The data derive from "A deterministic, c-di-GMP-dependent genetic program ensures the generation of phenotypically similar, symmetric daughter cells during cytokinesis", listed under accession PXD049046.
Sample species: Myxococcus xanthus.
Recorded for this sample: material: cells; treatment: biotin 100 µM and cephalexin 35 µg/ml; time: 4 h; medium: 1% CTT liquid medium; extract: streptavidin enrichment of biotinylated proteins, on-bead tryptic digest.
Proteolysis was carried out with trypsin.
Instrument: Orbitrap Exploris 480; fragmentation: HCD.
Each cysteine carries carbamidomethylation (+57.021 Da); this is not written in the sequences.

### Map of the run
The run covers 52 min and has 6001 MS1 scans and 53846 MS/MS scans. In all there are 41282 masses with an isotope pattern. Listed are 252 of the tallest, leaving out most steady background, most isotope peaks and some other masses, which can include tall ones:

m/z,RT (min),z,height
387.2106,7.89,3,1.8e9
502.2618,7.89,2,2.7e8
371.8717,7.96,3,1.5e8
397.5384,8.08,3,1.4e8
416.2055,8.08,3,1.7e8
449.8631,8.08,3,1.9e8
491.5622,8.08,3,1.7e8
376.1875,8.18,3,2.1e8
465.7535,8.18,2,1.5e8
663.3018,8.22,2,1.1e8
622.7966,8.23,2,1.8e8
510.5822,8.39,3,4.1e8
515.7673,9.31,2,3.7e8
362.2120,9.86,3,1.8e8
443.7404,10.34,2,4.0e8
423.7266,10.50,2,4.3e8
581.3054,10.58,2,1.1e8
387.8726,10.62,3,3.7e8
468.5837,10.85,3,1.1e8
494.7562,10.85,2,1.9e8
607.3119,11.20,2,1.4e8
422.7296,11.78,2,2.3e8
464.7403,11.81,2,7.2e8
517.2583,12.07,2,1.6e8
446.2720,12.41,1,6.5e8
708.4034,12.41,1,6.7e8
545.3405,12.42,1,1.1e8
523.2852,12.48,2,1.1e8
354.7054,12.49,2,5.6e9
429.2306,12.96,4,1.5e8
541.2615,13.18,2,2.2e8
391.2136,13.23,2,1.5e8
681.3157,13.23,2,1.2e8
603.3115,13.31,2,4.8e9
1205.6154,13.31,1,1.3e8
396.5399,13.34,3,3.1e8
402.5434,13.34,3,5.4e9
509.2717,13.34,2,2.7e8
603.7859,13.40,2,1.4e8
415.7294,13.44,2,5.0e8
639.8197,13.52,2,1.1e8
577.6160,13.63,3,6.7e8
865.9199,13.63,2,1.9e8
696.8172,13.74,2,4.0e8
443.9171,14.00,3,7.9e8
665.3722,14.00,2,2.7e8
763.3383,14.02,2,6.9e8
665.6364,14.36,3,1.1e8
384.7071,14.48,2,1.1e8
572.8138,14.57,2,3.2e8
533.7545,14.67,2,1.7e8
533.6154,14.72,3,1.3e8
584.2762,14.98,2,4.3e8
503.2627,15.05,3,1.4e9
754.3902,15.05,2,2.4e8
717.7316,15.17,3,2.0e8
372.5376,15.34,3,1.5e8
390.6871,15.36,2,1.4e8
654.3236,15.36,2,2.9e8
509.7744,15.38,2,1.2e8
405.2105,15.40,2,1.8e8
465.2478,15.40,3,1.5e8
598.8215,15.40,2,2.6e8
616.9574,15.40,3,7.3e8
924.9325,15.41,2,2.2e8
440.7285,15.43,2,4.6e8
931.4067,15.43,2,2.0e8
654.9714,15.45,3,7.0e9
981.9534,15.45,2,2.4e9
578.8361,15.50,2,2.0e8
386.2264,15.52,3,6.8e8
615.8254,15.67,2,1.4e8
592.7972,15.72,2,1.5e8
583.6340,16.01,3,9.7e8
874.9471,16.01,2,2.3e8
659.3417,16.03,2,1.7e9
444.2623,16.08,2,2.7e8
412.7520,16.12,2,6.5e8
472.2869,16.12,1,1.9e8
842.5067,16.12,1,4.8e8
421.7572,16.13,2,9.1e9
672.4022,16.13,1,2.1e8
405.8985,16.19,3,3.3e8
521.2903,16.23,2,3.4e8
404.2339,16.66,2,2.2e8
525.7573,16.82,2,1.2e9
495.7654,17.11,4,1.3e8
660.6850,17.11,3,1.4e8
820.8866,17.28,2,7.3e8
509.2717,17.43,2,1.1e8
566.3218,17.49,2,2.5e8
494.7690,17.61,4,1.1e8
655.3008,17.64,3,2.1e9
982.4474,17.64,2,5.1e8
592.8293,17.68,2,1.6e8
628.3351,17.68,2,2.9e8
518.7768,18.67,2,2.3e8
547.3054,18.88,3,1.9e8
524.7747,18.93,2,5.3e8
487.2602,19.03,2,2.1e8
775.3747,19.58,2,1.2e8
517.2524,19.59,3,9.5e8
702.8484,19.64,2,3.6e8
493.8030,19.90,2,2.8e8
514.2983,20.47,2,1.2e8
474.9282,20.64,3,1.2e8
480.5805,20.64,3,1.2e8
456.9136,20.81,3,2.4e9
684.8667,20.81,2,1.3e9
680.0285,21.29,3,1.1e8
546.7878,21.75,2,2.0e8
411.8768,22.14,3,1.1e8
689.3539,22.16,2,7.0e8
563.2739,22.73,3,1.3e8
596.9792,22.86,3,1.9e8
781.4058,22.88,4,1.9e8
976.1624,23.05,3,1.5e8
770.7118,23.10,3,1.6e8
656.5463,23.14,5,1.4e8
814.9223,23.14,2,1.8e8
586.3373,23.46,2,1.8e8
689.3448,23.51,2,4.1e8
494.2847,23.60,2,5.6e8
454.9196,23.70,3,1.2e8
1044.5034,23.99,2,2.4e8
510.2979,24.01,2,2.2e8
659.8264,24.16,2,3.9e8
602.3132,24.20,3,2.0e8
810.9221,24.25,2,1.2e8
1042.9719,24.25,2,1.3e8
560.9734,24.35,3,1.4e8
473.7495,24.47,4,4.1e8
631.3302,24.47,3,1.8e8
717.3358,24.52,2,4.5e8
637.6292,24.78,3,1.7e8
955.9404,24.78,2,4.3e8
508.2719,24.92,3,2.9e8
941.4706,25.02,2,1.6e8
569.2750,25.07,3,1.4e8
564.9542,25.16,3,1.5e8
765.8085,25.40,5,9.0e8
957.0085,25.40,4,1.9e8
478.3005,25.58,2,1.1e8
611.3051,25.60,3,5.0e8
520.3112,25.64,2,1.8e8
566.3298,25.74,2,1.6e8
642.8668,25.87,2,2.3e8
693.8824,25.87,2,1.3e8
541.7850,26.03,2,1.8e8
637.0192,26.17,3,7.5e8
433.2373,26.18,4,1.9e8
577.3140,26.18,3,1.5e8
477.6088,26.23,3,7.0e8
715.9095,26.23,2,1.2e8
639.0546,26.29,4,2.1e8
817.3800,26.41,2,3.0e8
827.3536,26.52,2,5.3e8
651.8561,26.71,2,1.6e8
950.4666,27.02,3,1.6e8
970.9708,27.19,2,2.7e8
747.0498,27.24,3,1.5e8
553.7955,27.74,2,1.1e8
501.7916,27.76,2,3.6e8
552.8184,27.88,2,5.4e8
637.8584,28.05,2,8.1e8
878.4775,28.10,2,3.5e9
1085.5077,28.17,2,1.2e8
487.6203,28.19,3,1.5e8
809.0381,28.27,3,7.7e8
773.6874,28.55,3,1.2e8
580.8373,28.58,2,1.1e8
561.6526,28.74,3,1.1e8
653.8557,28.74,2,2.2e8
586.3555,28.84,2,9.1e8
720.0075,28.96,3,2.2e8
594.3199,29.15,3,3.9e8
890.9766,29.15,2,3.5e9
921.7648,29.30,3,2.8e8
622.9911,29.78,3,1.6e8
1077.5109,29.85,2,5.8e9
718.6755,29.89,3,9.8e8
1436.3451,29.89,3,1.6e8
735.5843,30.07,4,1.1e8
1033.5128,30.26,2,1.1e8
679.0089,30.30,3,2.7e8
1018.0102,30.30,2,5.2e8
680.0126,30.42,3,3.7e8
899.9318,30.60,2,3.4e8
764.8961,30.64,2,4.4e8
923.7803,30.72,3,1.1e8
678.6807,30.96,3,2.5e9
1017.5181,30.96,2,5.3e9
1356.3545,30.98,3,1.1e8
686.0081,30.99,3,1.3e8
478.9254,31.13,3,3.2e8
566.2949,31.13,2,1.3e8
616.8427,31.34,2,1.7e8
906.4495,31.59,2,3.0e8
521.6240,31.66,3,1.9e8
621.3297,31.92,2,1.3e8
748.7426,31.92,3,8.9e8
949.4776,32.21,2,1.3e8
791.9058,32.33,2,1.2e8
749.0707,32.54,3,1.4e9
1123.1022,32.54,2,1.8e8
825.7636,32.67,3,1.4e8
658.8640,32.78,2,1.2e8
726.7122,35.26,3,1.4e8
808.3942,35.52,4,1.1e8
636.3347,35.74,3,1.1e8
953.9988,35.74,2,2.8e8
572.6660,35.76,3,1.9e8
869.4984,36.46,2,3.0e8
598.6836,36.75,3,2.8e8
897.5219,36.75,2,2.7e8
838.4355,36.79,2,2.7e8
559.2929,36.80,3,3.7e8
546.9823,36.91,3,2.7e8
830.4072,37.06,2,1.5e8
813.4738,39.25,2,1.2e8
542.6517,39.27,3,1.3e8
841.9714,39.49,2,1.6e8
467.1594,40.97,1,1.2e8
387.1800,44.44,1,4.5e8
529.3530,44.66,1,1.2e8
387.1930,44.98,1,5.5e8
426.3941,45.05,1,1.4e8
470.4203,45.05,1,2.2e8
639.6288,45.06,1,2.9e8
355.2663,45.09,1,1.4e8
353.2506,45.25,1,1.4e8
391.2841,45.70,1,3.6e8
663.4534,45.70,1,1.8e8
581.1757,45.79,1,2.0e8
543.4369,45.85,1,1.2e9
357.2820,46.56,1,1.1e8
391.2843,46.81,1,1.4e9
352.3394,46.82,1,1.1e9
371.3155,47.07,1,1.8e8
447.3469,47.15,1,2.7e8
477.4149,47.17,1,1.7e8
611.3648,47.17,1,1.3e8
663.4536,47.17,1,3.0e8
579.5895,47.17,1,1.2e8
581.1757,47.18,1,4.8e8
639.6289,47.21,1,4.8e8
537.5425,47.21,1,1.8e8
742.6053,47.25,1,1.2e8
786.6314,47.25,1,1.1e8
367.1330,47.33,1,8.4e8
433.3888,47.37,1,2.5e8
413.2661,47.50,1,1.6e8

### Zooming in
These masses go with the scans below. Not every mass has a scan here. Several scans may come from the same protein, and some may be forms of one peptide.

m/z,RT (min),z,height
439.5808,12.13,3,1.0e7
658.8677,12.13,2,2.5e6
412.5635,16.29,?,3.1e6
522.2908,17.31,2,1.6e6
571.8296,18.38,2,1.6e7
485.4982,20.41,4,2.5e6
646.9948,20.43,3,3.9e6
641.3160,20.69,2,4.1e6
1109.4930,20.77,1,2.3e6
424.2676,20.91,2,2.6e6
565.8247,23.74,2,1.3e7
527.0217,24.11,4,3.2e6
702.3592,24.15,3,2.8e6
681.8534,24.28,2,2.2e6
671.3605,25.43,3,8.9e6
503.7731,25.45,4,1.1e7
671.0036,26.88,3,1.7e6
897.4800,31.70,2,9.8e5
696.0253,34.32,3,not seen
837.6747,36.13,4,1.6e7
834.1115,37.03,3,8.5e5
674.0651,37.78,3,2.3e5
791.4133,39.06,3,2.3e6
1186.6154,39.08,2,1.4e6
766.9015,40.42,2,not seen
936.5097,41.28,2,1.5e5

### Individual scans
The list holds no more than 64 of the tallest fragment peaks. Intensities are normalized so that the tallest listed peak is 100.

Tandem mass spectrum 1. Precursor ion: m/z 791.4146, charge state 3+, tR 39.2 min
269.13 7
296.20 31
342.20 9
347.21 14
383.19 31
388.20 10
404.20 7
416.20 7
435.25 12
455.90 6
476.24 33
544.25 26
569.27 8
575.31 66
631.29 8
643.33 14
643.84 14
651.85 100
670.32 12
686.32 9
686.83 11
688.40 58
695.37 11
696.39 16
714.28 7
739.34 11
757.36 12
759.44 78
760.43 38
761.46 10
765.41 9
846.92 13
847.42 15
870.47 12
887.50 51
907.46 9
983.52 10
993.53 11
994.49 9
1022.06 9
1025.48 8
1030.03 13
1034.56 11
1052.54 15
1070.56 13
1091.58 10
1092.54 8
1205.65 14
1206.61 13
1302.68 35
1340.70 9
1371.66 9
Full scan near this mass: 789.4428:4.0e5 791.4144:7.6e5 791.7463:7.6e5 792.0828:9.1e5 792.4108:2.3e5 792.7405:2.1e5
First choice: LTVPLGDWTSPGGGFQAIVEATR [almost certain]
Labelled peaks: 269.13 -> int PGGG | 296.20 -> b3-H2O | 342.20 -> int IVE | 347.21 -> y3 | 383.19 -> int PLGD | 435.25 -> y8-H2O 2+ | 476.24 -> y4 | 544.25 -> int PGGGFQ | 569.27 -> int PLGDW | 575.31 -> y5 | 643.33 -> y13-NH3 2+ | 643.84 -> y13-NH3 2+ M+1 | 651.85 -> y13 2+ | 670.32 -> int PLGDWT | 688.40 -> y6 | 695.37 -> y14 2+ | 696.39 -> b7 | 759.44 -> y7 | 870.47 -> y8-NH3 | 887.50 -> y8 | 983.52 -> b9 | 1030.03 -> y20 2+ | 1034.56 -> y9 | 1052.54 -> b10-H2O | 1070.56 -> b10 | 1091.58 -> y10 | 1205.65 -> y12 | 1206.61 -> b12-H2O | 1302.68 -> y13

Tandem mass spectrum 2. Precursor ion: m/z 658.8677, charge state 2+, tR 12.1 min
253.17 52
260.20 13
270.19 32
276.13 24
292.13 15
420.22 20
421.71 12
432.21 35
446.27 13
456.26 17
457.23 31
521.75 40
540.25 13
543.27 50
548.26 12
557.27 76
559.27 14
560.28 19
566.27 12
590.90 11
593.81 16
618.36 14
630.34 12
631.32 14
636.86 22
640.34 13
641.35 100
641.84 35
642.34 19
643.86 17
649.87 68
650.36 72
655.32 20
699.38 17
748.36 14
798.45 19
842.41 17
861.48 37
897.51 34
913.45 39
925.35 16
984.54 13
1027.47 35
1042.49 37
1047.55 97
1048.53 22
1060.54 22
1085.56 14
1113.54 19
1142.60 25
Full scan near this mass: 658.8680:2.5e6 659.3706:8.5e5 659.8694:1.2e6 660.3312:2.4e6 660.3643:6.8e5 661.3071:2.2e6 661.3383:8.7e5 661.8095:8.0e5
First choice: LRGESGVVVSTGR [almost certain]
Labelled peaks: 253.17 -> b2-NH3 | 270.19 -> b2 | 420.22 -> y4 | 456.26 -> b4 | 593.81 -> y12-NH3 2+ | 618.36 -> y6 | 649.87 -> p-H2O 2+ | 650.36 -> p-NH3 2+ | 699.38 -> b7 | 798.45 -> b8 | 861.48 -> y9 | 897.51 -> b9 | 984.54 -> b10 | 1047.55 -> y11 | 1142.60 -> b12

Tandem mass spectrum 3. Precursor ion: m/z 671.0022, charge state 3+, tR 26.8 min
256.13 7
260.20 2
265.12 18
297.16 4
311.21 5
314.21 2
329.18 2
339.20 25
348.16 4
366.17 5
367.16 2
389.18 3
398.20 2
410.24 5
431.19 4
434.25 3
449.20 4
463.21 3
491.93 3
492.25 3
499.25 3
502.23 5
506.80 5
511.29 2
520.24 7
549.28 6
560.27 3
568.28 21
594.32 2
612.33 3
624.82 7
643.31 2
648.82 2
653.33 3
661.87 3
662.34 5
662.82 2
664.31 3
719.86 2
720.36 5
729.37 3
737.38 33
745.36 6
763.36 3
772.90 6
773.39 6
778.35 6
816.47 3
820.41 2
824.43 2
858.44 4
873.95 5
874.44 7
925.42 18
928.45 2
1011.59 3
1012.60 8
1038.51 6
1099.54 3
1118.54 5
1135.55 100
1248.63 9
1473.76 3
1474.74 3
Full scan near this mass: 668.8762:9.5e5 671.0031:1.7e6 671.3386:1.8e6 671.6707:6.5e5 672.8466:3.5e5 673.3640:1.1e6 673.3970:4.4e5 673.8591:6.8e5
First choice: TYTTAPQIPIFNDDMKR [almost certain]
Labelled peaks: 265.12 -> b2 | 297.16 -> int APQ | 339.20 -> int PQI | 348.16 -> b3-H2O | 366.17 -> b3 | 398.20 -> int TAPQ | 410.24 -> int APQI | 434.25 -> y3 | 449.20 -> b4-H2O | 463.21 -> y7 2+ | 520.24 -> b5-H2O | 549.28 -> y4 | 568.28 -> y9 2+ | 624.82 -> y10 2+ | 664.31 -> y5 | 737.38 -> y12 2+ | 745.36 -> b7-H2O | 763.36 -> b7 | 772.90 -> y13 2+ | 773.39 -> y13 2+ M+1 | 778.35 -> y6 | 858.44 -> b8-H2O | 873.95 -> y15 2+ | 874.44 -> y15 2+ M+1 | 925.42 -> y7 | 1038.51 -> y8 | 1118.54 -> y9-NH3 | 1135.55 -> y9 | 1248.63 -> y10 | 1473.76 -> y12

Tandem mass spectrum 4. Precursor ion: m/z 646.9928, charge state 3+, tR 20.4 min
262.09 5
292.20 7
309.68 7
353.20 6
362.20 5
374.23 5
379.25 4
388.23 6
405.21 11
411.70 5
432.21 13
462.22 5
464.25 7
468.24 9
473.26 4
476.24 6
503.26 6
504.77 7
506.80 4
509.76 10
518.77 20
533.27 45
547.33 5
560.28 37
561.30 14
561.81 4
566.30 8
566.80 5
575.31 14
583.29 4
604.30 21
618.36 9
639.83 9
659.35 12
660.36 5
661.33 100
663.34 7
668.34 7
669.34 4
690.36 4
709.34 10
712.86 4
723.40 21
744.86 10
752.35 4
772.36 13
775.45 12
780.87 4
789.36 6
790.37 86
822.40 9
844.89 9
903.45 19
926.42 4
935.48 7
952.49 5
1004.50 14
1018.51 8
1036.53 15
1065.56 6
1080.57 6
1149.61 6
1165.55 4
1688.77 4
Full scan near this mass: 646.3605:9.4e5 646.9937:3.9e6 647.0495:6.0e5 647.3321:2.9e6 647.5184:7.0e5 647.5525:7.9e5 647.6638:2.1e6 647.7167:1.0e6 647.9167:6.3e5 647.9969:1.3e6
First choice: IKHPDAICTLEGAGATER [almost certain]
Labelled peaks: 262.09 -> int CT | 379.25 -> b3 | 388.23 -> b7 2+ | 405.21 -> y3 | 468.24 -> b8 2+ | 476.24 -> y4 | 509.76 -> b9-H2O 2+ | 518.77 -> b9 2+ | 533.27 -> y5 | 566.30 -> b10-H2O 2+ | 566.80 -> b10-NH3 2+ | 575.31 -> b10 2+ | 604.30 -> y6 | 639.83 -> b11 2+ | 661.33 -> y7 | 668.34 -> b12 2+ | 772.36 -> y8-H2O | 775.45 -> b7 | 780.87 -> y15 2+ | 790.37 -> y8 | 903.45 -> y9 | 935.48 -> b8 | 1004.50 -> y10 | 1018.51 -> b9-H2O | 1036.53 -> b9 | 1149.61 -> b10

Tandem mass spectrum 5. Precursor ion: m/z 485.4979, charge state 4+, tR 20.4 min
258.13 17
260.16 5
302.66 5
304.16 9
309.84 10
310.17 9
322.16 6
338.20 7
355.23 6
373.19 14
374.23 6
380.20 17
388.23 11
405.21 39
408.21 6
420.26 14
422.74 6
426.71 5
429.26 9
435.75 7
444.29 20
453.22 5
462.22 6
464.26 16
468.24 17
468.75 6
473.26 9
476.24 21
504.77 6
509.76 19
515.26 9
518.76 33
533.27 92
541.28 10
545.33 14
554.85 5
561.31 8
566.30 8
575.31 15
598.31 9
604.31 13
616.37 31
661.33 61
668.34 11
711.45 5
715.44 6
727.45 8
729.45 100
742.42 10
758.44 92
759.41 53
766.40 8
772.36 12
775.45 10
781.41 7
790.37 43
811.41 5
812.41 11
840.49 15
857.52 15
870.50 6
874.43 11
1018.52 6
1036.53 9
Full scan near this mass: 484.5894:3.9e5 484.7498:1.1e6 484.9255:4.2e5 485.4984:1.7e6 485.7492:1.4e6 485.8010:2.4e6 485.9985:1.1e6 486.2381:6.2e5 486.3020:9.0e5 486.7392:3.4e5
Same neutral mass as scan 4, at another charge and at about the same time. Shared peaks include scan 4's b10 2+, b12 2+, y3, y4, y5, y6, y7 and y8.
First choice: IKHPDAICTLEGAGATER [almost certain]
Labelled peaks: 258.13 -> y5-H2O 2+ | 302.66 -> y6 2+ | 304.16 -> y2 | 322.16 -> y7-H2O 2+ | 388.23 -> b7 2+ | 405.21 -> y3 | 468.24 -> b8 2+ | 476.24 -> y4 | 509.76 -> b9-H2O 2+ | 515.26 -> y5-H2O | 518.76 -> b9 2+ | 533.27 -> y5 | 566.30 -> b10-H2O 2+ | 575.31 -> b10 2+ | 604.31 -> y6 | 661.33 -> y7 | 668.34 -> b12 2+ | 772.36 -> y8-H2O | 775.45 -> b7 | 790.37 -> y8 | 874.43 -> b17-NH3 2+ | 1018.52 -> b9-H2O | 1036.53 -> b9

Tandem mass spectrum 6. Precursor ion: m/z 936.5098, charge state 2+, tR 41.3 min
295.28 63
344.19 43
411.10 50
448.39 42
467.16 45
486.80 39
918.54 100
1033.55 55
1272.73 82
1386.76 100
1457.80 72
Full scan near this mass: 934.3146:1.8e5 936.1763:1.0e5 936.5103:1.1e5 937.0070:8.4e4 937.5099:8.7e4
First choice: TELAANK[+226.0776]ADILAFLR [about even]
Labelled peaks: 344.19 -> b3 | 918.54 -> y8 | 1272.73 -> y9 | 1386.76 -> y10 | 1457.80 -> y11

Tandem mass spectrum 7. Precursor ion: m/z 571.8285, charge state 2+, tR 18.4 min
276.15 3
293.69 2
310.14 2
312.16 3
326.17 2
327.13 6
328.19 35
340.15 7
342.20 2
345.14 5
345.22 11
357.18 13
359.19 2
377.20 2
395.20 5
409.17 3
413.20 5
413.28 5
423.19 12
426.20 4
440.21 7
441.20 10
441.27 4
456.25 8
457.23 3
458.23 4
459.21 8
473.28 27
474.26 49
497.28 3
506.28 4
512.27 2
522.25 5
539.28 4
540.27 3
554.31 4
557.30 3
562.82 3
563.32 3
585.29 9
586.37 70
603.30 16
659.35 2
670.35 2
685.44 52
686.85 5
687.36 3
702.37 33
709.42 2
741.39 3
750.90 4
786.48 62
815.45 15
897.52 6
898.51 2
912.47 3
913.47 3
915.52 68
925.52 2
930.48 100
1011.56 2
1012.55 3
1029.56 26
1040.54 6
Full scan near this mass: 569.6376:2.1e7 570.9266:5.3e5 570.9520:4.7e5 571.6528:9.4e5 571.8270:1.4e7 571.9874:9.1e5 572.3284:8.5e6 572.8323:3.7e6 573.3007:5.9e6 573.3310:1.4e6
First choice: LNETVIQVAR [almost certain]
Labelled peaks: 293.69 -> y5 2+ | 327.13 -> int NET-H2O | 340.15 -> b3-NH3 | 345.14 -> int NET | 345.22 -> y3 | 357.18 -> b3 | 440.21 -> b4-H2O | 441.20 -> b4-NH3 | 458.23 -> b4 | 473.28 -> y4 | 506.28 -> y9-H2O 2+ | 539.28 -> b5-H2O | 540.27 -> b5-NH3 | 557.30 -> b5 | 562.82 -> p-H2O 2+ | 563.32 -> p-NH3 2+ | 586.37 -> y5 | 685.44 -> y6 | 786.48 -> y7 | 898.51 -> y8-NH3 | 915.52 -> y8 | 1011.56 -> y9-H2O | 1012.55 -> y9-NH3 | 1029.56 -> y9
Looks chimeric with: LVDIVEPTEK [z=2] - 276.15 -> y2 | 328.19 -> b3 | 377.20 -> y3 | 441.27 -> b4 | 474.26 -> y4 | 603.30 -> y5 | 702.37 -> y6 | 815.45 -> y7 | 930.48 -> y8

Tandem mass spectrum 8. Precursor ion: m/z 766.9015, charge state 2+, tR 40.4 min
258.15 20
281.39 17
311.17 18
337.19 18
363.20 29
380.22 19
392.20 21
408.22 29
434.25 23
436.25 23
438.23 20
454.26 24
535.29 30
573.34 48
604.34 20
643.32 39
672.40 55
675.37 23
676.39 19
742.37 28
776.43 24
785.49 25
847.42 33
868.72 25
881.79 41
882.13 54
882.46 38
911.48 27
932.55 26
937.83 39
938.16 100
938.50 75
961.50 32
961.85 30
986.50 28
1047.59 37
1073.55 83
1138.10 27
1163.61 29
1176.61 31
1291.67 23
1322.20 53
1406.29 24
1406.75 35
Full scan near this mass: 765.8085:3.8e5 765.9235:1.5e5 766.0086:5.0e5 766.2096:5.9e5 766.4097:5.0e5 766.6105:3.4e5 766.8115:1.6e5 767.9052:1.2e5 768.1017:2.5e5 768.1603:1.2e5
First choice: GALDEDFLVGLLDR [almost certain]
Labelled peaks: 573.34 -> y5 | 672.40 -> y6 | 785.49 -> y7 | 932.55 -> y8 | 1047.59 -> y9 | 1176.61 -> y10 | 1291.67 -> y11
Looks chimeric with: VAAPPPAATPAAPAPAAEKPVEKPGHQVTSPFVGTFYR [z=5] - 436.25 -> b5 | 604.34 -> b7 | 643.32 -> y5 | 776.43 -> b9 | 1073.55 -> y9

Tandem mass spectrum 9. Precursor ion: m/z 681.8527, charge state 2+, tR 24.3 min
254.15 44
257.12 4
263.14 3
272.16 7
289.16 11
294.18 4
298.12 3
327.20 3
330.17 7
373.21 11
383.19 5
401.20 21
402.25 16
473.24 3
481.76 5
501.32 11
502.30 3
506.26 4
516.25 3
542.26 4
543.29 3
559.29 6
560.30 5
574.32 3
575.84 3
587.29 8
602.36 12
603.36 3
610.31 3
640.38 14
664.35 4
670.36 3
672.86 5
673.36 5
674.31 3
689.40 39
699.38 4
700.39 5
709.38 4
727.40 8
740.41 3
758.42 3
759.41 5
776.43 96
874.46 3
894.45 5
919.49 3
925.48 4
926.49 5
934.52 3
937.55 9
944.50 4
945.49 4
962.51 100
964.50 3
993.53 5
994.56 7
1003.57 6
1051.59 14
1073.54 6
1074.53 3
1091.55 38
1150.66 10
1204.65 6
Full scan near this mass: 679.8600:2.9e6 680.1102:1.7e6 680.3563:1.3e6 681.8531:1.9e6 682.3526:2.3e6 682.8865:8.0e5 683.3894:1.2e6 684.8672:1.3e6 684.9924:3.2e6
First choice: ASLEWSSTVLNR [about even]; alternatively ASIEWSSTVLNR [about even]
Labelled peaks (first sequence): 254.15 -> b3-H2O | 272.16 -> b3 | 289.16 -> y2 | 327.20 -> int VLN | 330.17 -> int SLE | 373.21 -> a4 | 383.19 -> b4-H2O | 401.20 -> b4 | 402.25 -> y3 | 473.24 -> y8-NH3 2+ | 481.76 -> y8 2+ | 501.32 -> y4 | 559.29 -> a5 | 587.29 -> b5 | 602.36 -> y5 | 674.31 -> b6 | 689.40 -> y6 | 758.42 -> y7-H2O | 759.41 -> y7-NH3 | 776.43 -> y7 | 944.50 -> y8-H2O | 962.51 -> y8 | 1073.54 -> y9-H2O | 1091.55 -> y9 | 1204.65 -> y10
Looks chimeric with: LVVGGPLSPATVPR [z=2] - 640.38 -> y6 | 937.55 -> y9 | 1051.59 -> y11 | 1150.66 -> y12

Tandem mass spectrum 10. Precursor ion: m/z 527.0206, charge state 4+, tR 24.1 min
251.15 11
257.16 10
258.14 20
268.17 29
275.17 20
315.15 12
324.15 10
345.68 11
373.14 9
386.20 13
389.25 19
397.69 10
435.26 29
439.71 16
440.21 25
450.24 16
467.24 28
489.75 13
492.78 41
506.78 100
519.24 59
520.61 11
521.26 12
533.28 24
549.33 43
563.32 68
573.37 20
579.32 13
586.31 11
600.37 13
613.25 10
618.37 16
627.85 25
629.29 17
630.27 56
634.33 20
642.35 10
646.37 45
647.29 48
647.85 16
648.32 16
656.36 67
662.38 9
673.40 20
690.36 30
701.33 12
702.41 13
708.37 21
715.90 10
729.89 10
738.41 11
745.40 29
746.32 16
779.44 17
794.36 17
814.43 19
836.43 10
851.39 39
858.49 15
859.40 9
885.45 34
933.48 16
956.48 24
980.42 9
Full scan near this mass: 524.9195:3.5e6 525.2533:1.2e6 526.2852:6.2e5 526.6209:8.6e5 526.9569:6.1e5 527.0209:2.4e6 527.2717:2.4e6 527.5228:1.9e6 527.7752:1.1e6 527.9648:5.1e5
First choice: FRDTPKPGILEGFQDEQK [almost certain]
Labelled peaks: 257.16 -> y2-H2O | 258.14 -> y2-NH3 | 268.17 -> int PGI | 275.17 -> y2 | 315.15 -> y5-H2O 2+ | 324.15 -> y5 2+ | 373.14 -> int QDE | 386.20 -> y3-H2O | 397.69 -> y6 2+ | 450.24 -> b8 2+ | 506.78 -> b9 2+ | 519.24 -> y4 | 563.32 -> b10 2+ | 627.85 -> b11 2+ | 629.29 -> y5-H2O | 630.27 -> y5-NH3 | 647.29 -> y5 | 647.85 -> b12-NH3 2+ | 656.36 -> b12 2+ | 729.89 -> b13 2+ | 745.40 -> b6 | 794.36 -> y6 | 851.39 -> y7 | 980.42 -> y8

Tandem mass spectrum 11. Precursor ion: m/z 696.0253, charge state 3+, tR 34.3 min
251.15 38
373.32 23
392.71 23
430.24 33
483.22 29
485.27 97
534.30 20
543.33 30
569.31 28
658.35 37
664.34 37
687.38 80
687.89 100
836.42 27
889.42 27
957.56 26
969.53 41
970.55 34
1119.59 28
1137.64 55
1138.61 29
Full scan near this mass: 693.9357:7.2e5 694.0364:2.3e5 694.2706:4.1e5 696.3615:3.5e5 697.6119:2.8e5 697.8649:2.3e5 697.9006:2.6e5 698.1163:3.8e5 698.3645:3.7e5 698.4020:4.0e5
First choice: ACFTLENIPAPTLDLPGTR [highly likely]
Labelled peaks: 430.24 -> y4 | 485.27 -> y9 2+ | 543.33 -> y5 | 569.31 -> y11 2+ | 658.35 -> y6 | 969.53 -> y9 | 1137.64 -> y11

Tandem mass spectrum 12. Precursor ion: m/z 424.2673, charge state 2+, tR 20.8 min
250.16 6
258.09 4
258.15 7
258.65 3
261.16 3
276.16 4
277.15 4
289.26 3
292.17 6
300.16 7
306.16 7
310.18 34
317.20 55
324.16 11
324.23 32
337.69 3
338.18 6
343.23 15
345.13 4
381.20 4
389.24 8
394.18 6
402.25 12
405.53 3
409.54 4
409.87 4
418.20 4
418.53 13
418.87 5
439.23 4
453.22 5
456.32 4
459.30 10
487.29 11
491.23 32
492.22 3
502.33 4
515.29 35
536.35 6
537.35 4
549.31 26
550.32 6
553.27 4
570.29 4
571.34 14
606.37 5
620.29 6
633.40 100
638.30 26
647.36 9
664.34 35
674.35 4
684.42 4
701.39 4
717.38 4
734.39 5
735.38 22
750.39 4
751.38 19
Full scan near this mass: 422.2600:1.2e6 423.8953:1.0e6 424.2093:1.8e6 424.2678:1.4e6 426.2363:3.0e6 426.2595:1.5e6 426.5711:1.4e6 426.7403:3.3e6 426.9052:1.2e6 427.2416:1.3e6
First choice: TIPIIYK [less likely]
Labelled peaks: 292.17 -> y2-H2O | 310.18 -> y2 | 317.20 -> y5 2+ | 324.23 -> int IPI | 487.29 -> int PIIY | 536.35 -> y4 | 633.40 -> y5

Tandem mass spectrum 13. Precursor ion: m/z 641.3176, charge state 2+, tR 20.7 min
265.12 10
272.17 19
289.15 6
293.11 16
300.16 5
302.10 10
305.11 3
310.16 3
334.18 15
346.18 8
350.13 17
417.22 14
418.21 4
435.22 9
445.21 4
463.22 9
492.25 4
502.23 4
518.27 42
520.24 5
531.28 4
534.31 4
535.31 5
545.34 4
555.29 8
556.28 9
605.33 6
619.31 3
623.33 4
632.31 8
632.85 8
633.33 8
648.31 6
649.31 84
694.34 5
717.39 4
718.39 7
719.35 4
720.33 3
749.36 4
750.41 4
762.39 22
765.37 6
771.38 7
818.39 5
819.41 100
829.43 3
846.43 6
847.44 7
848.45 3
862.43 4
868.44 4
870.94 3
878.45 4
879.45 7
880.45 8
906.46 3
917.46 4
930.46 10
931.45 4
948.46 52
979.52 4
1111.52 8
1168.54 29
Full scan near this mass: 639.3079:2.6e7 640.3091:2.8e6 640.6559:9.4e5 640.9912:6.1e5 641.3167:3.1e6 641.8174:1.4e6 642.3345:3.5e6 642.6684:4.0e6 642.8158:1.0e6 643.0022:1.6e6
First choice: LGYEGLMTANGR [almost certain]
Labelled peaks: 265.12 -> int YE-CO | 293.11 -> int YE | 300.16 -> int EGL | 334.18 -> b3 | 346.18 -> y3 | 350.13 -> int GYE | 417.22 -> y4 | 435.22 -> a4 | 445.21 -> b4-H2O | 463.22 -> b4 | 492.25 -> a5 | 502.23 -> b5-H2O | 518.27 -> y5 | 520.24 -> b5 | 632.31 -> p-H2O 2+ | 649.31 -> y6 | 762.39 -> y7 | 819.41 -> y8 | 948.46 -> y9 | 1111.52 -> y10 | 1168.54 -> y11

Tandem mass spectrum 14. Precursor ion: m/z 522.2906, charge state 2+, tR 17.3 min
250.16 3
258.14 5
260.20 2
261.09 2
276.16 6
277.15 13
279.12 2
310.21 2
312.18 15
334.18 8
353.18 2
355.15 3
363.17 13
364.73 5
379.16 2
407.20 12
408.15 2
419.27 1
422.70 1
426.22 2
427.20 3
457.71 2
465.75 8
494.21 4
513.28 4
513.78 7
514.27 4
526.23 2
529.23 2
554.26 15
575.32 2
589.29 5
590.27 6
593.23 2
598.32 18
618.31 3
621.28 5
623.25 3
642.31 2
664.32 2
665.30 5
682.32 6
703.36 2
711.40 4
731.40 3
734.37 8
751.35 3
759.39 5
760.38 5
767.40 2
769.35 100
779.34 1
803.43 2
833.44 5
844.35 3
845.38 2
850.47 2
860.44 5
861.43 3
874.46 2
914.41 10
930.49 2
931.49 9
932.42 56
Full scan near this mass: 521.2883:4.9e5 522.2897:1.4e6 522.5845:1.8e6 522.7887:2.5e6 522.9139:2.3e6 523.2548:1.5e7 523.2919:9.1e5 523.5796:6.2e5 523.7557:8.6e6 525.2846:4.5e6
First choice: LPVLSTEER [highly likely]
Labelled peaks: 310.21 -> b3 | 465.75 -> y8 2+ | 513.28 -> p-H2O 2+ | 513.78 -> p-NH3 2+ | 621.28 -> y5 | 734.37 -> y6 | 833.44 -> y7 | 930.49 -> y8
Looks chimeric with: IYSQFMEK [z=2] - 276.16 -> y2 | 277.15 -> b2 | 407.20 -> y3 | 554.26 -> y4 | 682.32 -> y5 | 769.35 -> y6 | 932.42 -> y7

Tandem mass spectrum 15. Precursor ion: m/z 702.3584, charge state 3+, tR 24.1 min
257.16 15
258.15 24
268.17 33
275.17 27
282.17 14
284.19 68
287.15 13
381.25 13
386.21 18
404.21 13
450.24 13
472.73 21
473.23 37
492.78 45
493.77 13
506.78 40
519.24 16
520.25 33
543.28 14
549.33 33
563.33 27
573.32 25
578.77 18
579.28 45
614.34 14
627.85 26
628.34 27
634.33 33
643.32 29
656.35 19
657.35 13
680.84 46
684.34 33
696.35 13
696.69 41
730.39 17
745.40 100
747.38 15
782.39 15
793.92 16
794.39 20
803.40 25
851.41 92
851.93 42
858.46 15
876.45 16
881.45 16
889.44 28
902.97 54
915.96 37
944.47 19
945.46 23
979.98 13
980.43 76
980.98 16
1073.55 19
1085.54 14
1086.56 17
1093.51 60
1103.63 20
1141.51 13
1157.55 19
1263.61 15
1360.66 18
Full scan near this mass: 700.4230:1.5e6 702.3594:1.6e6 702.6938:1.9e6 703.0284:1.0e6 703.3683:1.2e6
The same neutral mass as scan 10, at another charge and at about the same time. Shared peaks include scan 10's b8 2+, b9 2+, b10 2+, b11 2+, b12 2+, y2, y4 and y8.
First choice: FRDTPKPGILEGFQDEQK [almost certain]
Labelled peaks: 257.16 -> y2-H2O | 258.15 -> y2-NH3 | 268.17 -> int PGI | 275.17 -> y2 | 287.15 -> b2-NH3 | 381.25 -> int PGIL | 386.21 -> y3-H2O | 404.21 -> y3 | 450.24 -> b8 2+ | 506.78 -> b9 2+ | 519.24 -> y4 | 520.25 -> b4 | 563.33 -> b10 2+ | 627.85 -> b11 2+ | 656.35 -> b12 2+ | 680.84 -> y12 2+ | 696.35 -> p-H2O 3+ | 696.69 -> p-NH3 3+ | 745.40 -> b6 | 793.92 -> b14 2+ | 881.45 -> b8-H2O | 915.96 -> b16 2+ | 979.98 -> b17 2+ | 980.43 -> y8 | 1093.51 -> y9 | 1263.61 -> y11 | 1360.66 -> y12

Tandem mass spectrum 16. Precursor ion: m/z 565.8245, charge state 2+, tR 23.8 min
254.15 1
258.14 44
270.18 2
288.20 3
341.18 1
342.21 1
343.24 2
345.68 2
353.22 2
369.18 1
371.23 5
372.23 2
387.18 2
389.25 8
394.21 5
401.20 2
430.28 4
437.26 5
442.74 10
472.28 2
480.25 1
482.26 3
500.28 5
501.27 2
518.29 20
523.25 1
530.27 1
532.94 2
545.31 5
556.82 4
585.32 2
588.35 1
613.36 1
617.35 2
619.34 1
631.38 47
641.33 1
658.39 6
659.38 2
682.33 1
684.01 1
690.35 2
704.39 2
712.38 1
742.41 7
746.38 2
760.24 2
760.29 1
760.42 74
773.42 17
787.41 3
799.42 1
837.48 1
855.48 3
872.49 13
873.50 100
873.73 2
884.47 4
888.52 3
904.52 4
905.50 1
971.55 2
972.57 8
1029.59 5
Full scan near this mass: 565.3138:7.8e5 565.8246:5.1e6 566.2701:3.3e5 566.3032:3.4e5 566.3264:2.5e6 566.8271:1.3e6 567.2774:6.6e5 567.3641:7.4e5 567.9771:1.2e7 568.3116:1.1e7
First choice: TGVLEIETIR [almost certain]
Labelled peaks: 258.14 -> b3 | 270.18 -> int GVL | 288.20 -> y2 | 343.24 -> a4 | 353.22 -> b4-H2O | 371.23 -> b4 | 372.23 -> y3-NH3 | 389.25 -> y3 | 437.26 -> y7 2+ | 472.28 -> a5 | 482.26 -> b5-H2O | 500.28 -> b5 | 501.27 -> y4-NH3 | 518.29 -> y4 | 556.82 -> p-H2O 2+ | 613.36 -> b6 | 631.38 -> y5 | 742.41 -> b7 | 760.42 -> y6 | 855.48 -> y7-H2O | 873.50 -> y7 | 972.57 -> y8 | 1029.59 -> y9

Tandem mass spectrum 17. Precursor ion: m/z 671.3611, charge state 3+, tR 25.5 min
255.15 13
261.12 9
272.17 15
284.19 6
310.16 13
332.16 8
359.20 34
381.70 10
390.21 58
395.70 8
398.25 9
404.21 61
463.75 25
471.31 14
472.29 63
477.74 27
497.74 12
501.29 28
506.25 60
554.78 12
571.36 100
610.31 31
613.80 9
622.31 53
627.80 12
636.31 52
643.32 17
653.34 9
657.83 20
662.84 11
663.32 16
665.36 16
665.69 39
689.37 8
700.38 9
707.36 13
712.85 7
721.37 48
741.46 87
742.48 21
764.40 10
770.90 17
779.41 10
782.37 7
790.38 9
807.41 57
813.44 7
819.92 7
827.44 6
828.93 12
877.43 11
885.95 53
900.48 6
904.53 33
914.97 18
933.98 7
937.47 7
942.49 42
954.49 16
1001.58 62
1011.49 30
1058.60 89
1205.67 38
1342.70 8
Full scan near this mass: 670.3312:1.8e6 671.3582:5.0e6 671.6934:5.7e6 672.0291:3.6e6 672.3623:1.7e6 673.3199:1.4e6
First choice: KLNEQGHFGPYAVVLSPR [almost certain]
Labelled peaks: 255.15 -> y2-NH3 | 261.12 -> int PY | 272.17 -> y2 | 332.16 -> int PYA | 359.20 -> y3 | 395.70 -> b7-NH3 2+ | 404.21 -> b7 2+ | 472.29 -> y4 | 477.74 -> b8 2+ | 497.74 -> b9-NH3 2+ | 501.29 -> y9 2+ | 506.25 -> b9 2+ | 554.78 -> b10 2+ | 571.36 -> y5 | 627.80 -> b11-NH3 2+ | 636.31 -> b11 2+ | 663.32 -> b12-NH3 2+ | 665.36 -> p-H2O 3+ | 665.69 -> p-NH3 3+ | 700.38 -> y13 2+ | 712.85 -> b13-NH3 2+ | 721.37 -> b13 2+ | 741.46 -> y7 | 764.40 -> y14 2+ | 770.90 -> b14 2+ | 779.41 -> a7 | 790.38 -> b7-NH3 | 807.41 -> b7 | 819.92 -> y15-H2O 2+ | 827.44 -> b15 2+ | 828.93 -> y15 2+ | 877.43 -> y16-NH3 2+ | 885.95 -> y16 2+ | 904.53 -> y8 | 933.98 -> y17-NH3 2+ | 942.49 -> y17 2+ | 954.49 -> b8 | 1001.58 -> y9 | 1011.49 -> b9 | 1058.60 -> y10 | 1205.67 -> y11

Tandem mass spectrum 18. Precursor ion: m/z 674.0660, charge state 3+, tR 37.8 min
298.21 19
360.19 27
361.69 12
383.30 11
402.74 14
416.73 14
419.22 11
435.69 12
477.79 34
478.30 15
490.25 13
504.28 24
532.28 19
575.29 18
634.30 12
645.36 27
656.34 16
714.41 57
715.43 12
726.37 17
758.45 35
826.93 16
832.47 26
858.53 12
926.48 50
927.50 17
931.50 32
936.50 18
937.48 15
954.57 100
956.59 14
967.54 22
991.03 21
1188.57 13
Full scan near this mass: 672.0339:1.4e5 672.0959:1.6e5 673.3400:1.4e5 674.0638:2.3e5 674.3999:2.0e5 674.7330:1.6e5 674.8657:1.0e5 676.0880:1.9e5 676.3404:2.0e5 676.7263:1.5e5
First choice: LALILEDAQVPVLLTQQR [highly likely]
Labelled peaks: 298.21 -> b3 | 477.79 -> y8 2+ | 532.28 -> y4 | 645.36 -> y5 | 758.45 -> y6 | 954.57 -> y8 | 967.54 -> b9

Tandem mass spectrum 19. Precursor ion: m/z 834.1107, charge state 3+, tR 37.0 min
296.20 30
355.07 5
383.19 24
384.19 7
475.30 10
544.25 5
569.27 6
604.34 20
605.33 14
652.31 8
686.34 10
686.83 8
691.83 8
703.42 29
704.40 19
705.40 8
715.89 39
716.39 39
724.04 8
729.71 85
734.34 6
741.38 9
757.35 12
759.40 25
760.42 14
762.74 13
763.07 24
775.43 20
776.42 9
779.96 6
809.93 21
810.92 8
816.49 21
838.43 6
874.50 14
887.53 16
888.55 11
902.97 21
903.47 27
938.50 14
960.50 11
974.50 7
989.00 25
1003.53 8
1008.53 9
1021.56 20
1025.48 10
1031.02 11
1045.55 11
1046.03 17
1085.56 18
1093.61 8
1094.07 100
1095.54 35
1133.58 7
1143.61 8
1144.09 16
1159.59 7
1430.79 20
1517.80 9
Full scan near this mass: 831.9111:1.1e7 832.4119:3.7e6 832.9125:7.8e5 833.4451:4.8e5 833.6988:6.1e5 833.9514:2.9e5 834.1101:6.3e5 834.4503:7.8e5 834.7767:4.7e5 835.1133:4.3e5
Compared with scan 1, the neutral mass is about 128.09 Da heavier. Moved by the same mass: that scan's y3 to 475.30 (y4 here), y4 to 604.34 (y5 here), y5 to 703.42 (y6 here), y6 to 816.49 (y7 here), y7 to 887.53 (y8 here).
First choice: LTVPLGDWTSPGGGFQAIVEATRK [almost certain]
Labelled peaks: 296.20 -> b3-H2O | 383.19 -> int PLGD | 475.30 -> y4 | 604.34 -> y5 | 703.42 -> y6 | 715.89 -> y14 2+ | 716.39 -> y14 2+ M+1 | 729.71 -> y21 3+ | 759.40 -> y15 2+ | 762.74 -> y22 3+ | 763.07 -> y22 3+ M+1 | 809.93 -> y16 2+ | 816.49 -> y7 | 887.53 -> y8 | 902.97 -> y17 2+ | 903.47 -> y17 2+ M+1 | 960.50 -> y18 2+ | 989.00 -> y19 2+ | 1045.55 -> y20 2+ | 1085.56 -> y21-NH3 2+ | 1094.07 -> y21 2+ | 1143.61 -> y22 2+ | 1430.79 -> y14 | 1517.80 -> y15

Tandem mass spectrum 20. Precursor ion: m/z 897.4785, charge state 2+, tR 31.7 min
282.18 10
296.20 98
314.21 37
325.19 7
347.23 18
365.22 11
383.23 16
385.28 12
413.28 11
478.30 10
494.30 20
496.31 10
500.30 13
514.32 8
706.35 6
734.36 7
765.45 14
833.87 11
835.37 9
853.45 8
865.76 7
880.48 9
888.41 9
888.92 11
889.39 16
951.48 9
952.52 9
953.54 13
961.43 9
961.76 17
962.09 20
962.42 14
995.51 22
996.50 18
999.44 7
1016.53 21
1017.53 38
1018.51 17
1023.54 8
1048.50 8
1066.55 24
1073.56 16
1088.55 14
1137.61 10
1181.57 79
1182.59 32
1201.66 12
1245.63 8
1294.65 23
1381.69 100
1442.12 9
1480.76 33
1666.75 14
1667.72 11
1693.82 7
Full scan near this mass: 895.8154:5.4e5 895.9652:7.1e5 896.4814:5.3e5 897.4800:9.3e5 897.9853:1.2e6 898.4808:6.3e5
First choice: VTLVSLDADDSALFVTK [almost certain]
Labelled peaks: 296.20 -> b3-H2O | 314.21 -> b3 | 347.23 -> y3 | 385.28 -> a4 | 413.28 -> b4 | 494.30 -> y4 | 500.30 -> b5 | 765.45 -> y7 | 880.48 -> y8 | 995.51 -> y9 | 1066.55 -> y10 | 1181.57 -> y11 | 1294.65 -> y12 | 1381.69 -> y13 | 1480.76 -> y14

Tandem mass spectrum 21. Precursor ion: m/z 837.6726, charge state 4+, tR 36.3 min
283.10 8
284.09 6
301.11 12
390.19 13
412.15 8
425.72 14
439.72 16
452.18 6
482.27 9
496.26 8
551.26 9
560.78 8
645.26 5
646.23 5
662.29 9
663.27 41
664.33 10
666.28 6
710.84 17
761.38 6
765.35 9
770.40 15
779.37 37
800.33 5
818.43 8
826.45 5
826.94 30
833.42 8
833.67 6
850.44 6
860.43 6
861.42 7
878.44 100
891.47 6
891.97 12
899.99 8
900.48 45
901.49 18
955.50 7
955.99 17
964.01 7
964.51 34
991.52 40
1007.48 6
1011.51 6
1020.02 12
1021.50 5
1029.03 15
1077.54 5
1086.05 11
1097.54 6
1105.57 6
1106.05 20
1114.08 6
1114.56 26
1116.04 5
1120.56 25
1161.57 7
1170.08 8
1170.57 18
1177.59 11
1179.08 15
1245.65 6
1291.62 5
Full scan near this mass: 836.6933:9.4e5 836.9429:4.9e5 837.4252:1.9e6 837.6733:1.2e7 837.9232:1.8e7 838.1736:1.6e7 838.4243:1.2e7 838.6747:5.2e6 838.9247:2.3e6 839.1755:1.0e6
First choice: no peptide assigned

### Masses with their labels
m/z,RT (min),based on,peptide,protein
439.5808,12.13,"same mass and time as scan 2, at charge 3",LRGESGVVVSTGR,encA
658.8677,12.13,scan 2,LRGESGVVVSTGR,encA
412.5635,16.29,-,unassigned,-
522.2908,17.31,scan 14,LPVLSTEER,Non-ribosomal peptide synthase MxaA (Q1D3T0)
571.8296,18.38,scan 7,LNETVIQVAR,encA
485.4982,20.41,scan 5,IKHPDAICTLEGAGATER,encA
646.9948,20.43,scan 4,IKHPDAICTLEGAGATER,encA
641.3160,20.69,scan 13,LGYEGLMTANGR,encA
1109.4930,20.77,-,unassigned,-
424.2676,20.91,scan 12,TIPIIYK (only a guess),"encA, if the peptide is right"
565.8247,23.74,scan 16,TGVLEIETIR,encA
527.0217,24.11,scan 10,FRDTPKPGILEGFQDEQK,Uncharacterized protein (A0AAE6KRL2)
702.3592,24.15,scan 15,FRDTPKPGILEGFQDEQK,Uncharacterized protein (A0AAE6KRL2)
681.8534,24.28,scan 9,ASLEWSSTVLNR (I or L uncertain),Uncharacterized protein (A0AAE6KRL2)
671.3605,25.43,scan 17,KLNEQGHFGPYAVVLSPR,encA
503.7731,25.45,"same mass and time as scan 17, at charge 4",KLNEQGHFGPYAVVLSPR,encA
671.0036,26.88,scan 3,TYTTAPQIPIFNDDMKR,Uncharacterized protein (A0AAE6KRL2)
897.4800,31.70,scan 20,VTLVSLDADDSALFVTK,Non-ribosomal peptide synthase MxaA (Q1D3T0)
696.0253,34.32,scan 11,ACFTLENIPAPTLDLPGTR,Non-ribosomal peptide synthase MxaA (Q1D3T0)
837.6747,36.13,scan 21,unassigned,-
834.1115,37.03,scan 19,LTVPLGDWTSPGGGFQAIVEATRK,encA
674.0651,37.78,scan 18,LALILEDAQVPVLLTQQR,Non-ribosomal peptide synthase MxaA (Q1D3T0)
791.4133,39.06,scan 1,LTVPLGDWTSPGGGFQAIVEATR,encA
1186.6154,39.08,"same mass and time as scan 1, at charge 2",LTVPLGDWTSPGGGFQAIVEATR,encA
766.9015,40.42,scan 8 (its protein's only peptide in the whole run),GALDEDFLVGLLDR,SEC-C motif domain protein (Q1D0Y3) (rests on one peptide)
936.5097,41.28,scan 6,TELAANK[+226.0776]ADILAFLR (only a guess),"Non-ribosomal peptide synthase MxaA (Q1D3T0), if the peptide is right"

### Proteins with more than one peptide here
- Scans 1, 2, 4, 5, 7, 13, 16, 17 and 19: 8 peptides of Type 1 encapsulin shell protein EncA (encA, Q1D6H4). These scans cover residues 20-29, 136-188, 200-209, 222-234 and 269-286 of its 287 residues. Scan 12 may belong here too.
- Scans 3, 9, 10 and 15: 3 peptides of Uncharacterized protein (BHS09_09700, A0AAE6KRL2). These scans cover residues 60-77, 101-117 and 121-132 of its 140 residues.
- Scans 11, 14, 18 and 20: 4 peptides of Non-ribosomal peptide synthase MxaA (MXAN_4525, Q1D3T0). These scans cover residues 191-207, 421-439, 511-519 and 625-642 of its 1515 residues. Scan 6 may belong here too.